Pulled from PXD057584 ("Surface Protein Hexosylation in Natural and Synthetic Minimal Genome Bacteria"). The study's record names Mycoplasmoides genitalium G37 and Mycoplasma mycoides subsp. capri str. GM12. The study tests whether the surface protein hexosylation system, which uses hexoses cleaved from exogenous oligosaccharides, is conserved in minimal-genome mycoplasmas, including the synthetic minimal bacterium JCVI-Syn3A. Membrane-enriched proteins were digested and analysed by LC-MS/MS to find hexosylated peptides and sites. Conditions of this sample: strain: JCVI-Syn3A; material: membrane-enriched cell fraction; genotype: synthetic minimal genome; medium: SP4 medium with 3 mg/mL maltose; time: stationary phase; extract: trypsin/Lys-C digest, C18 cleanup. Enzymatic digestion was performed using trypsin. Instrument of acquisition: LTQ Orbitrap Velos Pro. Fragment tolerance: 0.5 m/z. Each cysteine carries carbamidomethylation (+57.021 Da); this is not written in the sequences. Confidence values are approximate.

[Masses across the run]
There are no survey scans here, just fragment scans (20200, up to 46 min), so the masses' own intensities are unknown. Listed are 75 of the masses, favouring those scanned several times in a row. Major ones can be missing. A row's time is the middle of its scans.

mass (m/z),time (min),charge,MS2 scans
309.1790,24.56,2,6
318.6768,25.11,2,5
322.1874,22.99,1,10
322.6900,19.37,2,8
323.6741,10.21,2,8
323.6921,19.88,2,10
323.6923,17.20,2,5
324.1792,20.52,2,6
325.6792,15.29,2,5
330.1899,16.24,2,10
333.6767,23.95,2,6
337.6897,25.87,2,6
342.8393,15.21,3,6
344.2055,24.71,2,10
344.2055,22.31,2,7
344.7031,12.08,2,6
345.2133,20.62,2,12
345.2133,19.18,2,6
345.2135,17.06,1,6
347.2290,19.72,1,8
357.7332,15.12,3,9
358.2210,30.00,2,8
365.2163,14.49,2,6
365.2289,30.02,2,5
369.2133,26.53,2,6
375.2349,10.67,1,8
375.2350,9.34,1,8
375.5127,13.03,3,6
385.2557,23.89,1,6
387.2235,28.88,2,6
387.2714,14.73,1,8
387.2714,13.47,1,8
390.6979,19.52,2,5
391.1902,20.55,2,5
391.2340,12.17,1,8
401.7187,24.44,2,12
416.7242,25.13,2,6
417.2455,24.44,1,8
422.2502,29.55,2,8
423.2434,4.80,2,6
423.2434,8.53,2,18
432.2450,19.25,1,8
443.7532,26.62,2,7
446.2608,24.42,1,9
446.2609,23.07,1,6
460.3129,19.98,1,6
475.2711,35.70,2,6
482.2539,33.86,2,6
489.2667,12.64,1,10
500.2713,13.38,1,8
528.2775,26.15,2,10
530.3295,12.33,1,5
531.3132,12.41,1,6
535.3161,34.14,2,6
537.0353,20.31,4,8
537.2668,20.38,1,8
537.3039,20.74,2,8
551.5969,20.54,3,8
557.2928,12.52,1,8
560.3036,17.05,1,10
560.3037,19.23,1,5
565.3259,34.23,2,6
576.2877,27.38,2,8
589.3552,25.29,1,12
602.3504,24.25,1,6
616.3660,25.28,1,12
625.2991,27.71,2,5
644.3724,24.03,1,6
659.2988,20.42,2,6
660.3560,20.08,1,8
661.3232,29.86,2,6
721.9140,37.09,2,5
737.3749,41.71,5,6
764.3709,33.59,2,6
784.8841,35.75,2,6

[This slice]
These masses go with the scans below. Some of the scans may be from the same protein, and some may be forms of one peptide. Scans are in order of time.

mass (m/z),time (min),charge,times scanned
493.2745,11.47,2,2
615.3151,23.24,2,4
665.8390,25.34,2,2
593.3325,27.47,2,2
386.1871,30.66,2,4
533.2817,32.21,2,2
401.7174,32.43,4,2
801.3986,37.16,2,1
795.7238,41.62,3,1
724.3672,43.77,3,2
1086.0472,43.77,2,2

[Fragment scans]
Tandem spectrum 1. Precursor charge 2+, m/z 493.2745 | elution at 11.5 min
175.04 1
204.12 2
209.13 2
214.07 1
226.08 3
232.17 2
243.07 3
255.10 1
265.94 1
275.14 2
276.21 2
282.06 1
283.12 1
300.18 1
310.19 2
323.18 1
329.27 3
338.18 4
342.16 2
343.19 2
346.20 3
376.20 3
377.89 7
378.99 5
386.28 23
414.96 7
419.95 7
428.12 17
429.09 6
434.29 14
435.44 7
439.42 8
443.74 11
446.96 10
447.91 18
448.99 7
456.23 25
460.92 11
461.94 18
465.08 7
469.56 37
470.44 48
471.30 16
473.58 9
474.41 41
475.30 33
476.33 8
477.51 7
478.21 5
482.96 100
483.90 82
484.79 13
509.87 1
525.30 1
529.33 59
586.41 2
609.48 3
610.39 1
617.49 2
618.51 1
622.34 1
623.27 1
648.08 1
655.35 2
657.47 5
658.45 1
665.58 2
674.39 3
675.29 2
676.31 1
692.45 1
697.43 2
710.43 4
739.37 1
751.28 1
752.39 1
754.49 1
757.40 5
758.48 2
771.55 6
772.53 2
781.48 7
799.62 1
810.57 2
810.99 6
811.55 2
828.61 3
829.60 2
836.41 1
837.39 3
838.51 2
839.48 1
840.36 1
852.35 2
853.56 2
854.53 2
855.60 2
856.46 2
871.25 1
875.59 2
Fragment matches: y2 at 276.21, y7^2 at 386.28, y8^2 at 443.74, y5 at 529.33, y6 at 657.47, y6 13C at 658.45, b7 at 710.43, y7 at 771.55, y7 13C at 772.53
Candidates:
1. VDNKPGVTR - very strong, 98%

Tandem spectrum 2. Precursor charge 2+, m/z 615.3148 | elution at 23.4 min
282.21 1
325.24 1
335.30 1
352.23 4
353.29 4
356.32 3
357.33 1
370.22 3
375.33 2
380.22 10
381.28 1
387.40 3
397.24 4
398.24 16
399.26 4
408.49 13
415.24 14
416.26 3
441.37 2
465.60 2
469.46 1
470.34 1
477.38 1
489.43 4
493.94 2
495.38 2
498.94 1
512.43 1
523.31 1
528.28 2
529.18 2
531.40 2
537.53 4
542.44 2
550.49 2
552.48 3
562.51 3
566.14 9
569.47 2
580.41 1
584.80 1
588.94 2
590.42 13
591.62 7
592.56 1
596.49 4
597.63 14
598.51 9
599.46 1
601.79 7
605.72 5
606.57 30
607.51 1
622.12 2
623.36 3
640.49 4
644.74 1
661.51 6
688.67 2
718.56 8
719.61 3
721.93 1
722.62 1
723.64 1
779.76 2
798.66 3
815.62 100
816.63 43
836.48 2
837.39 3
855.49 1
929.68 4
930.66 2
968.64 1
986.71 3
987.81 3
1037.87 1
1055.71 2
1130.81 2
Fragment matches: a5 at 387.40, b5-H2O at 397.24, b5-NH3 at 398.24, b5-NH3 13C at 399.26, y8^2 at 408.49, b5 at 415.24, b5 13C at 416.26, y4 at 489.43, b6-NH3 at 495.38, y11^2 at 537.53, b7-NH3 at 552.48, y12^2 at 566.14, y5 at 590.42, y5 13C at 591.62, parent-H2O^2 at 606.57, b8-NH3 at 623.36, b8 at 640.49, y6 at 661.51, y7 at 718.56, y7 13C at 719.61, y8 at 815.62, y8 13C at 816.63, y9 at 929.68, y9 13C at 930.66, y10 at 986.71
Candidates:
1. VGSGNPGATNTVR - very strong, 99%

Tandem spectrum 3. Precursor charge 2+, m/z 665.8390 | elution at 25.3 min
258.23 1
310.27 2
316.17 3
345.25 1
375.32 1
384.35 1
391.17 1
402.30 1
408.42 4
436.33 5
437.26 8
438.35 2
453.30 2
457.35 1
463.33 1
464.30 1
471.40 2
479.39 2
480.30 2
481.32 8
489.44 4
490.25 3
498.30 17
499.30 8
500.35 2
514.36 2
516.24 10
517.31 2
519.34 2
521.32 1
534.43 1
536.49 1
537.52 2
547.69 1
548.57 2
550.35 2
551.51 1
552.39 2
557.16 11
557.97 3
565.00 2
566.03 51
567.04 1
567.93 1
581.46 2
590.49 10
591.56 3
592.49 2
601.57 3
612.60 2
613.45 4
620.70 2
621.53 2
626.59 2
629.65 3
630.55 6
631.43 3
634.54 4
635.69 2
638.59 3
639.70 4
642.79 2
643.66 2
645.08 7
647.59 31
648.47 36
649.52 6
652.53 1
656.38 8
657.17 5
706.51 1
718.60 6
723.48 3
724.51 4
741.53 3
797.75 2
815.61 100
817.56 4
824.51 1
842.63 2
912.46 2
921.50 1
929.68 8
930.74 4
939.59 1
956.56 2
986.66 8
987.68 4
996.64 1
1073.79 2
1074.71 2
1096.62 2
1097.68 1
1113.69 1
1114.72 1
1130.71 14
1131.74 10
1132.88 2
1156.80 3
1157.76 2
Against scan 2, this peptide measures about 101.05 Da heavier. The peaks in common include scan 2's y4, y5, y7, y8, y8^2, y9, y10 and y12^2. Moved by the same mass: scan 2's b5 to 516.24 (b6 here), b8 to 741.53 (b9 here).
Fragment matches: y8^2 at 408.42, y4 at 489.44, b6-H2O at 498.30, b6 at 516.24, b6 13C at 517.31, y12-H2O^2 at 557.16, y12^2 at 566.03, y5 at 590.49, y5 13C at 591.56, b7 at 613.45, y7 at 718.60, b9-H2O at 723.48, b9-NH3 at 724.51, b9 at 741.53, y8 at 815.61, y9 at 929.68, y9 13C at 930.74, y10 at 986.66, y10 13C at 987.68, y11 at 1073.79, y12 at 1130.71, y12 13C at 1131.74, b13 at 1156.80, b13 13C at 1157.76
Candidates:
1. TVGSGNPGATNTVR - very strong, 99%

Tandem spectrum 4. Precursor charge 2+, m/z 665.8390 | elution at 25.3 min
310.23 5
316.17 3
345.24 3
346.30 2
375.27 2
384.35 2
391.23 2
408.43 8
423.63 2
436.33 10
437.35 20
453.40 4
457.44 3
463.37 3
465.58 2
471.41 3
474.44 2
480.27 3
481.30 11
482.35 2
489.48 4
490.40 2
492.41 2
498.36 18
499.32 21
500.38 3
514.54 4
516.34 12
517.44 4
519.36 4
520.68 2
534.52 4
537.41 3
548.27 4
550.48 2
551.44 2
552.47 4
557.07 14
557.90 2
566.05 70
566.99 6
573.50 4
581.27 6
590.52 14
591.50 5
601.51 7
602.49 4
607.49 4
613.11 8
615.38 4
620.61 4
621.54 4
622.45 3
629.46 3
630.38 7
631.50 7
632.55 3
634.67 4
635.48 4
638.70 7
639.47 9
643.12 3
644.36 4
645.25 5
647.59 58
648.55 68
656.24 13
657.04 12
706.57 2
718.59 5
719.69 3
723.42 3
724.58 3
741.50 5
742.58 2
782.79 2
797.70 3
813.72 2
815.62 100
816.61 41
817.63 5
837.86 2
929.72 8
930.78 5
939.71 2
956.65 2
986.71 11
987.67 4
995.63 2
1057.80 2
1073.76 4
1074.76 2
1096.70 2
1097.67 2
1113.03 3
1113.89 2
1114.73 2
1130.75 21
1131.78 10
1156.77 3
The same precursor as scan 3 and at about the same time. The peaks in common include that scan's y7, y8, y8^2, y9, y10, y11, y12 and y12^2.
Fragment matches: b5-H2O at 384.35, y8^2 at 408.43, y4-H2O at 471.41, y4 at 489.48, b6-H2O at 498.36, b6-NH3 at 499.32, b6-NH3 13C at 500.38, b6 at 516.34, b6 13C at 517.44, y12-H2O^2 at 557.07, y12^2 at 566.05, y5-NH3 at 573.50, y5 at 590.52, y5 13C at 591.50, y7 at 718.59, y7 13C at 719.69, b9-H2O at 723.42, b9 at 741.50, b9 13C at 742.58, y8 at 815.62, y8 13C at 816.61, y9 at 929.72, y9 13C at 930.78, b11 at 956.65, y10 at 986.71, y10 13C at 987.67, y11 at 1073.76, y11 13C at 1074.76, y12 at 1130.75, y12 13C at 1131.78, b13 at 1156.77
Candidates:
1. TVGSGNPGATNTVR - very strong, 99%

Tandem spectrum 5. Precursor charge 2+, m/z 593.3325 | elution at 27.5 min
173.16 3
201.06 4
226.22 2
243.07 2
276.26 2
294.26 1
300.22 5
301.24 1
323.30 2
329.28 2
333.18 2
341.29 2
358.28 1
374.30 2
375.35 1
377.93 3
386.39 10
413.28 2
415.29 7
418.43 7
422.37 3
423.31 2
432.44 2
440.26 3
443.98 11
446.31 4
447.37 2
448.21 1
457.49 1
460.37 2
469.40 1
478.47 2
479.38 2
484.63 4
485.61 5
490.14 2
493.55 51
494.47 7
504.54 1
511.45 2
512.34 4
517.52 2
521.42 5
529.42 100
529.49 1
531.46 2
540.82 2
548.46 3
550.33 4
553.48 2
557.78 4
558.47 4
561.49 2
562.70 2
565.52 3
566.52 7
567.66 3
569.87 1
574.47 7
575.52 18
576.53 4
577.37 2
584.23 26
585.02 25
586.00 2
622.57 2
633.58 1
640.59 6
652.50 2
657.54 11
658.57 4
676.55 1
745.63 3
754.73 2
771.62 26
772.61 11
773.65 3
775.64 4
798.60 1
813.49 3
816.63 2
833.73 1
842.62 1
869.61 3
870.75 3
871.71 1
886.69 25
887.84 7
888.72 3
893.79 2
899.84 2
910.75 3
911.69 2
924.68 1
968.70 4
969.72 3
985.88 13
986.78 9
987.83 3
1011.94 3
Compared with scan 1, the neutral mass is about 200.12 Da heavier. The peaks in common include scan 1's y2, y5, y7, y7^2 and y8^2. Shifted by that mass: that scan's b7 to 910.75 (b9 here).
Fragment matches: y2 at 276.26, y7^2 at 386.39, y4 at 432.44, y8^2 at 443.98, y9^2 at 493.55, y5 at 529.42, parent-H2O^2 at 584.23, y6 or b6 at 657.54, y7 at 771.62, y7 13C at 772.61, y8-NH3 at 869.61, y8 at 886.69, y8 13C at 887.84, b9 at 910.75, b9 13C at 911.69, y9-NH3 at 968.70, y9-NH3 13C at 969.72, y9 at 985.88, y9 13C at 986.78
Candidates:
1. SIVDNKPGVTR - very strong, 99%

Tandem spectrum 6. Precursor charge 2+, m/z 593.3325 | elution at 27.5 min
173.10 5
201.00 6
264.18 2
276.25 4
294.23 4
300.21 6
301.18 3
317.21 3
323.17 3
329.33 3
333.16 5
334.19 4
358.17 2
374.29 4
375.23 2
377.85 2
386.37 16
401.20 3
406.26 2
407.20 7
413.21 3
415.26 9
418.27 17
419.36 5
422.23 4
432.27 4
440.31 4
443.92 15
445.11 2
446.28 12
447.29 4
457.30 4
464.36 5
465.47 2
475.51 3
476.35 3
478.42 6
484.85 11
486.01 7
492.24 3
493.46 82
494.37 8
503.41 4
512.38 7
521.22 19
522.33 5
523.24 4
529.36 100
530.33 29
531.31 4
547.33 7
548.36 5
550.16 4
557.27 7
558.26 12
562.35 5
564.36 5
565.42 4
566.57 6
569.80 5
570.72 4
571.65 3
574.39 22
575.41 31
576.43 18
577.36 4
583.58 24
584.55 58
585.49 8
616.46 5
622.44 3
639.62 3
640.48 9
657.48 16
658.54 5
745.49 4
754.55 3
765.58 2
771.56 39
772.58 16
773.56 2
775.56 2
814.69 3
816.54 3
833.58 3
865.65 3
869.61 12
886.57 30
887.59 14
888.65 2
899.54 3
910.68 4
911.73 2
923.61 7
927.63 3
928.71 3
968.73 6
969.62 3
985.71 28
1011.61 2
Same precursor as scan 5 and at about the same time. Recurring here: that scan's y4, y5, y7, y7^2, y8, y8^2, y9 and y9^2.
Fragment matches: y2 at 276.25, b3 at 300.21, y7^2 at 386.37, b4 at 415.26, y4 at 432.27, y8^2 at 443.92, y9^2 at 493.46, y5 at 529.36, y5 13C at 530.33, parent-H2O^2 at 584.55, y6-NH3 or b6-NH3 at 640.48, y6 or b6 at 657.48, y7 at 771.56, y7 13C at 772.58, y8-NH3 at 869.61, y8 at 886.57, y8 13C at 887.59, b9 at 910.68, b9 13C at 911.73, y9 at 985.71, b10 at 1011.61
Candidates:
1. SIVDNKPGVTR - very strong, 99%

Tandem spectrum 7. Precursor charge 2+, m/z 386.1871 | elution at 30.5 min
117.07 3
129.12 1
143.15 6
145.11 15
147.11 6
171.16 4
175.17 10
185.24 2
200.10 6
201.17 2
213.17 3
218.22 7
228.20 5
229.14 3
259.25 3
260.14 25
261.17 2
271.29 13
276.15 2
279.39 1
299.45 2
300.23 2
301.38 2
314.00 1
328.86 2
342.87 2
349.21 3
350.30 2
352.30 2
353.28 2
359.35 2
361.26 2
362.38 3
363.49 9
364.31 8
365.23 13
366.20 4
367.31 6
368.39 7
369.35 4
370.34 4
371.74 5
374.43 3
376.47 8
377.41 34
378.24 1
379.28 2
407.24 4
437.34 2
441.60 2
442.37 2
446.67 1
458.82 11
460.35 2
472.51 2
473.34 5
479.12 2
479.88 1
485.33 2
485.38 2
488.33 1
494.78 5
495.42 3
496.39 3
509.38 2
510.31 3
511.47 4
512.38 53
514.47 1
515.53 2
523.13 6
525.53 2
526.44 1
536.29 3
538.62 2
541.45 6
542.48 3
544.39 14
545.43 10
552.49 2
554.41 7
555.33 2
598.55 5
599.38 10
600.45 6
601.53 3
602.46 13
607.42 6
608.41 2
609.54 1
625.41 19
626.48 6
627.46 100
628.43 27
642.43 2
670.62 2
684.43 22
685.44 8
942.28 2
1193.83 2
Fragment matches: a2 at 117.07, b2 at 145.11, y1 at 147.11, y2 at 218.22, b3 at 260.14, y3 at 365.23, y3 13C at 366.20, parent-H2O^2 at 377.41, a4 at 379.28, b4 at 407.24, y4-NH3 at 495.42, y4 at 512.38, b5-H2O at 536.29, b5 at 554.41, b5 13C at 555.33, b6-H2O at 607.42, b6-H2O 13C at 608.41, b6 at 625.41, b6 13C at 626.48, y5 at 627.46, y5 13C at 628.43, y6 at 684.43, y6 13C at 685.44
Candidates:
1. SGDFFAK - very strong, 99%

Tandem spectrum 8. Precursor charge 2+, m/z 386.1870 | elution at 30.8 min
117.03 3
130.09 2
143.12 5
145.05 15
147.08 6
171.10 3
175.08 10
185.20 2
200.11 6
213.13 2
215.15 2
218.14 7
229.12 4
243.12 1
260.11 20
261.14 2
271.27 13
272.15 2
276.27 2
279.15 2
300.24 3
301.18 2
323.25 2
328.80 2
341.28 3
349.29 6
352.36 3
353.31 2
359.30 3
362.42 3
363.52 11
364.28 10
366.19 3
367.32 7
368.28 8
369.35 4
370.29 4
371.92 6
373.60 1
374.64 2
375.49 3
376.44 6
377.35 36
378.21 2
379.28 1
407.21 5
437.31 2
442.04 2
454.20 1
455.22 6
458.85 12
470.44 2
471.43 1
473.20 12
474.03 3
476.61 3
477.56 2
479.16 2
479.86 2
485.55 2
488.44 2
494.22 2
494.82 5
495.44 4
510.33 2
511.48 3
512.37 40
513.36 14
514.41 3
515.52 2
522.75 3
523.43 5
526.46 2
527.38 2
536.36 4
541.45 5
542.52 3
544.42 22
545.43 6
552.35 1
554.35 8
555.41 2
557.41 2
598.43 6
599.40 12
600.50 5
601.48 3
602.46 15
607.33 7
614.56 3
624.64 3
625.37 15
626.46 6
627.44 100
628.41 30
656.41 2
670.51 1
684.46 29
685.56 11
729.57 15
Same precursor as scan 7 and at about the same time. Shared peaks include that scan's b2, b3, b4, b5, b6, y4, y5 and y6.
Fragment matches: b2 at 145.05, b3 at 260.11, parent-H2O^2 at 377.35, b4 at 407.21, y4 at 512.37, y4 13C at 513.36, b5-H2O at 536.36, b5 at 554.35, b5 13C at 555.41, b6-H2O at 607.33, b6 at 625.37, b6 13C at 626.46, y5 at 627.44, y5 13C at 628.41, y6 at 684.46, y6 13C at 685.56
Candidates:
1. SGDFFAK - very strong, 99%

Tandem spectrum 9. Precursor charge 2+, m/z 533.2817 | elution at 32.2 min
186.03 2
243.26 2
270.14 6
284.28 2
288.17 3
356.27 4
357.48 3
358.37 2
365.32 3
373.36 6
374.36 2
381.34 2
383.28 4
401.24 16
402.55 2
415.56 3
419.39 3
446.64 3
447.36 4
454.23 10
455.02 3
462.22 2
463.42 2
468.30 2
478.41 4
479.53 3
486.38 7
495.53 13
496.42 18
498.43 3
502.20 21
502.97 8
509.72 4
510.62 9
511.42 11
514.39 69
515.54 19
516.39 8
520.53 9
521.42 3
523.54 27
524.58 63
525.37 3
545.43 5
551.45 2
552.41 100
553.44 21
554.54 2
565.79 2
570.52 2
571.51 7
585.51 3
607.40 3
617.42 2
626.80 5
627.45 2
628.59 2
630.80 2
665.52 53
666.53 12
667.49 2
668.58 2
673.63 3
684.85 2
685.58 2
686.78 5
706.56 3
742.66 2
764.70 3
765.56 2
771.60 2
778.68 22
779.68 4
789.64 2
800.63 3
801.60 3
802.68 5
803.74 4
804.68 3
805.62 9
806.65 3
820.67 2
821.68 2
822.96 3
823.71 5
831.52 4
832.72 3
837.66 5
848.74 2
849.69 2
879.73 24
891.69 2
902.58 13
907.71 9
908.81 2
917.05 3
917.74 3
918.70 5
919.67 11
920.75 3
Fragment matches: b3 at 288.17, a4 at 373.36, y3 at 381.34, b4-H2O at 383.28, b4 at 401.24, y4-NH3 at 478.41, y4 at 495.53, b5-H2O at 496.42, b5 at 514.39, b5 13C at 515.54, parent-H2O^2 at 524.58, y5 at 552.41, b6 at 571.51, y6 at 665.52, y6 13C at 666.53, y7 at 778.68, y7 13C at 779.68, b8-NH3 at 831.52, b9-NH3 at 902.58, y8 at 907.71, y8 13C at 908.81, b9 at 919.67, b9 13C at 920.75
Candidates:
1. GTEILGNYAK - very strong, 98%

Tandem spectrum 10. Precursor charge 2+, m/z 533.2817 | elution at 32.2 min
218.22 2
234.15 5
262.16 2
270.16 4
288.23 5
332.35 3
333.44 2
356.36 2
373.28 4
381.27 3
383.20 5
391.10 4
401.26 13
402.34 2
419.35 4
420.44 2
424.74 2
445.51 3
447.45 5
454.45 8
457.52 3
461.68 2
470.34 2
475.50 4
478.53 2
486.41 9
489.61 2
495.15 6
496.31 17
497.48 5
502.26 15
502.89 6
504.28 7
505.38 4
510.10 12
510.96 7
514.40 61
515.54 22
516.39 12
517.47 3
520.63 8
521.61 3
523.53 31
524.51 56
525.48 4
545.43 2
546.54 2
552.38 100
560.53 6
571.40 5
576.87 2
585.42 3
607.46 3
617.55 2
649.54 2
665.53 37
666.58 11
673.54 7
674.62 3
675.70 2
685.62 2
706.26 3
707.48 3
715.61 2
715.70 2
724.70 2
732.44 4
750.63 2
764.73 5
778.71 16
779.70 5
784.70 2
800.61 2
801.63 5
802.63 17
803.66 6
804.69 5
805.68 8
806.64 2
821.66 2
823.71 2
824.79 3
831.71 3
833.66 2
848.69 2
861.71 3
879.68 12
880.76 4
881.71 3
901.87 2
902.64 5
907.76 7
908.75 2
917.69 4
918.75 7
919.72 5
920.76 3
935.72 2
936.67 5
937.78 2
The same precursor as scan 9 and at about the same time. Recurring here: that scan's b3, b4, b5, b6, y3, y5, y6 and y7.
Fragment matches: y2 at 218.22, b3-H2O at 270.16, b3 at 288.23, a4 at 373.28, y3 at 381.27, b4 at 401.26, b4 13C at 402.34, a5 at 486.41, b5-H2O at 496.31, b5-H2O 13C at 497.48, b5 at 514.40, b5 13C at 515.54, parent-H2O^2 at 524.51, y5 at 552.38, b6 at 571.40, y6 at 665.53, y6 13C at 666.58, b7 at 685.62, y7 at 778.71, y7 13C at 779.70
Candidates:
1. GTEILGNYAK - very strong, 99%

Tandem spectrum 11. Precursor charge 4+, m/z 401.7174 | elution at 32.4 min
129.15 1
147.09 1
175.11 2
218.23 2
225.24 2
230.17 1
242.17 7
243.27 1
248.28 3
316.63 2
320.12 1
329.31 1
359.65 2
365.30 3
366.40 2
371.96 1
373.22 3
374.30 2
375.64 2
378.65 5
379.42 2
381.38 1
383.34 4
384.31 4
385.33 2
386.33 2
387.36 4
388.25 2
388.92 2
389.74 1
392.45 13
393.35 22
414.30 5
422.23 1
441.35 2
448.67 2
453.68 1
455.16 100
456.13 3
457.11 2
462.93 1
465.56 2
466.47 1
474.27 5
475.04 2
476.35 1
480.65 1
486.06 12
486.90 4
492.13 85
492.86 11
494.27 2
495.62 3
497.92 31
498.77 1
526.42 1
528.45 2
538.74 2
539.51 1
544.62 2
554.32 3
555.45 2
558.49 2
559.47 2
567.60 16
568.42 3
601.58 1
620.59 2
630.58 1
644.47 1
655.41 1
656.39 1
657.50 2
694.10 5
Fragment matches: b2 at 242.17, y3 at 365.30, y11^3 at 455.16, y12^3 at 497.92, y4 at 528.45, y9^2 at 567.60, b10^2 at 620.59, y5 at 657.50, b11^2 at 694.10
Candidates:
1. LQTKPELHEYFAK - very strong, 99%

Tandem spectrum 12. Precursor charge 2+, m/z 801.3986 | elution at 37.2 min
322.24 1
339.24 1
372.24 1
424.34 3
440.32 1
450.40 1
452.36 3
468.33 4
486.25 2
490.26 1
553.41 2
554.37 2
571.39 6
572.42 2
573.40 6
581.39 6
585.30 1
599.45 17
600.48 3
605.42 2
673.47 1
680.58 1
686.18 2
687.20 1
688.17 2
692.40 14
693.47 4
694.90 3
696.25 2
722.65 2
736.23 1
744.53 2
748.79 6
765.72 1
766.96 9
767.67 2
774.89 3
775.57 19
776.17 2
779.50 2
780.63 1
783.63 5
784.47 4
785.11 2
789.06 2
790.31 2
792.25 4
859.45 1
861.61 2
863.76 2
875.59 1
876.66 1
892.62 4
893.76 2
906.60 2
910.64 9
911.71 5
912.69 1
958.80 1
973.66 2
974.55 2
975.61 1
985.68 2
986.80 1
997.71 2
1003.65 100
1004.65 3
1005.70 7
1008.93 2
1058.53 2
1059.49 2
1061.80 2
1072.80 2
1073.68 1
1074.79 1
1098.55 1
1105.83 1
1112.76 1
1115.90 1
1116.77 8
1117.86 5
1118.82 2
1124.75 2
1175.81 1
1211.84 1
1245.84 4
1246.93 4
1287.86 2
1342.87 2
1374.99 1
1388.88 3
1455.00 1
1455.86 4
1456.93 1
Fragment matches: b5-H2O at 468.33, b5 at 486.25, a6 at 571.39, b6-H2O at 581.39, b6 at 599.45, b6 13C at 600.48, y12^2 at 688.17, y6 at 692.40, y6 13C at 693.47, b8-H2O at 779.50, b9-H2O at 892.62, b9-H2O 13C at 893.76, b9 at 910.64, b9 13C at 911.71, y9-H2O at 985.68, y9-H2O 13C at 986.80, y9 at 1003.65, y9 13C at 1004.65, y10 at 1116.77, y10 13C at 1117.86, y11 at 1245.84, y11 13C at 1246.93, b13 at 1342.87, b14 at 1455.86, b14 13C at 1456.93
Candidates:
1. GGIEELPTISDDDIK - very strong, 99%

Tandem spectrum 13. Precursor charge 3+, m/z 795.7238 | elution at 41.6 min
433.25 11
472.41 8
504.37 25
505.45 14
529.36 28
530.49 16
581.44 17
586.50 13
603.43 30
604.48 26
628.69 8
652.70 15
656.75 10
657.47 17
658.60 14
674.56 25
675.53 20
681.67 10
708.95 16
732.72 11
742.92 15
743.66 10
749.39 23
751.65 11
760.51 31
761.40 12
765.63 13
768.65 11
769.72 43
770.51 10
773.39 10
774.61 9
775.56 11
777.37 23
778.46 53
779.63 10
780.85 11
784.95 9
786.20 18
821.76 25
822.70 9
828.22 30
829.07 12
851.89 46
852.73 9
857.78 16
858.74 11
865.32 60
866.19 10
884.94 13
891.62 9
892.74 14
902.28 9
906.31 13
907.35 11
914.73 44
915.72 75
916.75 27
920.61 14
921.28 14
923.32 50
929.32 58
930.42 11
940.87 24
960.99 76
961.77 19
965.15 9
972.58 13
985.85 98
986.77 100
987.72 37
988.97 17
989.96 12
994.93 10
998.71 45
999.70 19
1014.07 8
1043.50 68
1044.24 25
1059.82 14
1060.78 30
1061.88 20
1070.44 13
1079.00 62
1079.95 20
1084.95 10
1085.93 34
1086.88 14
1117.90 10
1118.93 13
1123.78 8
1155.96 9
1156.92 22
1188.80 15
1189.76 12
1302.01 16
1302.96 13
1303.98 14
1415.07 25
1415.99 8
Fragment matches: b5 at 529.36, y5 at 603.43, y13^2 at 821.76, y14^2 at 865.32, y15^2 at 929.32, y16^2 at 985.85, y17^2 at 1043.50, y18^2 at 1079.00
Candidates:
1. NDADLQSYFFNEIKPEEVVK - very strong, 99%

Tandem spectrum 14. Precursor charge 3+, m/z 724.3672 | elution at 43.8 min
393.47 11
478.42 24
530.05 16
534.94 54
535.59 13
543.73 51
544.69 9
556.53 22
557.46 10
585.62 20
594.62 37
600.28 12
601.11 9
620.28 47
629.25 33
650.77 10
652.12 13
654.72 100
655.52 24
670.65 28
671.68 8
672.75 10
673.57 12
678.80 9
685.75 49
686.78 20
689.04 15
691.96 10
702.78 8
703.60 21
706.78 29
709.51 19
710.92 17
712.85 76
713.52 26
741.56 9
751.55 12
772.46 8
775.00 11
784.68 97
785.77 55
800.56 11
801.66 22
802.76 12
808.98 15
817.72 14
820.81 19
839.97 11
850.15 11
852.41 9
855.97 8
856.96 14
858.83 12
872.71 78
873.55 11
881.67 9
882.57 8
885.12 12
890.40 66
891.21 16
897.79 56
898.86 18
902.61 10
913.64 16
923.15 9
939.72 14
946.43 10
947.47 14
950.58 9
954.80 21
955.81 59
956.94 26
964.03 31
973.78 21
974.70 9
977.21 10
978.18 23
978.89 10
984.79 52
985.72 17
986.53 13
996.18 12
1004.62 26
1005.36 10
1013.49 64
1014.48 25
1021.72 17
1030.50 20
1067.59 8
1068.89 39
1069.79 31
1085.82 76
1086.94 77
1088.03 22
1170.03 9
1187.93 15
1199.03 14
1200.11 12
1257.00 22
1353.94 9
Fragment matches: y3 at 393.47, y9^2 at 543.73, y4 at 556.53, y4 13C at 557.46, b11^2 at 594.62, y10^2 at 600.28, b12-H2O^2 at 629.25, y11^2 at 650.77, y5 at 670.65, y5 13C at 671.68, b13-H2O^2 at 685.75, b14^2 at 751.55, y6 at 784.68, y6 13C at 785.77, b7 at 801.66, b7 13C at 802.76, b8 at 872.71, b8 13C at 873.55, b16^2 at 890.40, y7 at 897.79, y7 13C at 898.86, b9 at 973.78, b9 13C at 974.70, y8 at 984.79, y8 13C at 985.72, b18^2 at 1013.49, y9 at 1085.82, b11 at 1187.93
Candidates:
1. ISQDDLEATITSLNNYFVK - very strong, 99%

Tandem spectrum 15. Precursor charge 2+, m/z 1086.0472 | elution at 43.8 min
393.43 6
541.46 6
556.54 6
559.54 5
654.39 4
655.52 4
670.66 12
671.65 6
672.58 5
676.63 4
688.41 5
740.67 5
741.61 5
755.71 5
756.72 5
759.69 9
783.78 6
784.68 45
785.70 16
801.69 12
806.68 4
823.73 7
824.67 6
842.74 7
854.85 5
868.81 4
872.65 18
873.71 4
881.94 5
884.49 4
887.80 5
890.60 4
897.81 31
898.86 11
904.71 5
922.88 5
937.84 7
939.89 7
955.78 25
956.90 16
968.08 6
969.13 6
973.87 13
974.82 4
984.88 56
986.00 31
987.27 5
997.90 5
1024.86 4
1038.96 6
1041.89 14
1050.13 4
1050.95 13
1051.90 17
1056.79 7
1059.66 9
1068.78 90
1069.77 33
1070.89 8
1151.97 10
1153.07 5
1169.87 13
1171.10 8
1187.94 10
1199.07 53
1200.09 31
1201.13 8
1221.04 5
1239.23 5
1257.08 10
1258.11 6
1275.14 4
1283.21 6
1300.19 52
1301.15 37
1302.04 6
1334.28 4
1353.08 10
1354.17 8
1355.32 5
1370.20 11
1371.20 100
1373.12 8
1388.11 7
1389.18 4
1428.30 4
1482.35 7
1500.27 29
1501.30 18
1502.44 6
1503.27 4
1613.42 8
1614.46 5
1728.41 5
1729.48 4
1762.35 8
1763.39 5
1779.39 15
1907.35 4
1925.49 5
Same neutral mass as scan 14, in a different charge state and at about the same time. Recurring here: scan 14's b9, b11, y3, y4, y5, y6, y7 and y8.
Fragment matches: y3 at 393.43, b5-H2O at 541.46, y4 at 556.54, b5 at 559.54, y5 at 670.66, y5 13C at 671.65, b7-H2O at 783.78, y6 at 784.68, y6 13C at 785.70, b7 at 801.69, b8-H2O at 854.85, b8 at 872.65, b8 13C at 873.71, y7 at 897.81, y7 13C at 898.86, b9-H2O at 955.78, b9-H2O 13C at 956.90, b9 at 973.87, b9 13C at 974.82, y8 at 984.88, y8 13C at 986.00, b10-H2O or y9-NH3 at 1068.78, b11-H2O at 1169.87, b11 at 1187.94, y10 at 1199.07, y10 13C at 1200.09, b12-H2O at 1257.08, b12-H2O 13C at 1258.11, y12-H2O at 1353.08, y12-H2O 13C at 1354.17, y12 at 1371.20, b13 at 1388.11, b13 13C at 1389.18, y13 at 1500.27, y13 13C at 1501.30
Candidates:
1. ISQDDLEATITSLNNYFVK - very strong, 99%

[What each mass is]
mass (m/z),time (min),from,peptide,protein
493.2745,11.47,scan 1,VDNKPGVTR,der
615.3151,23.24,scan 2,VGSGNPGATNTVR,plsY
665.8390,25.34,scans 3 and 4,TVGSGNPGATNTVR,plsY
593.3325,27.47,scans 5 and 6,SIVDNKPGVTR,der
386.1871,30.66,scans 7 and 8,SGDFFAK,lipoate--protein ligase (A0AAE2EHI8)
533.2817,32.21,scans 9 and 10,GTEILGNYAK,lipoate--protein ligase (A0AAE2EHI8)
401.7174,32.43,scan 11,LQTKPELHEYFAK,scpB
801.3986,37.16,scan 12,GGIEELPTISDDDIK,scpB
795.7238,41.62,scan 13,NDADLQSYFFNEIKPEEVVK,lipoate--protein ligase (A0AAE2EHI8)
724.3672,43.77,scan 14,ISQDDLEATITSLNNYFVK,ecfA1
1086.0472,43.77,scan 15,ISQDDLEATITSLNNYFVK,ecfA1

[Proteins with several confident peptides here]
- Scans 1, 5 and 6: 2 peptides of GTPase Der (der, Q6MTJ6, Mycoplasma mycoides). These scans cover residues 29-39 of its 435 residues.
- Scans 2, 3 and 4: 2 peptides of Glycerol-3-phosphate acyltransferase (plsY, Q6MUC0, Mycoplasma mycoides). These scans cover residues 41-54 of its 258 residues.
- Scans 7, 8, 9, 10 and 13: 3 peptides of lipoate--protein ligase (TS59_0577, A0AAE2EHI8, Mycoplasma mycoides). These scans cover residues 98-107, 289-295 and 320-339 of its 345 residues.
- Scans 11 and 12: 2 peptides of Segregation and condensation protein B (scpB, A0AAE2EHC7, Mycoplasma mycoides). These scans cover residues 69-81 and 163-177 of its 209 residues.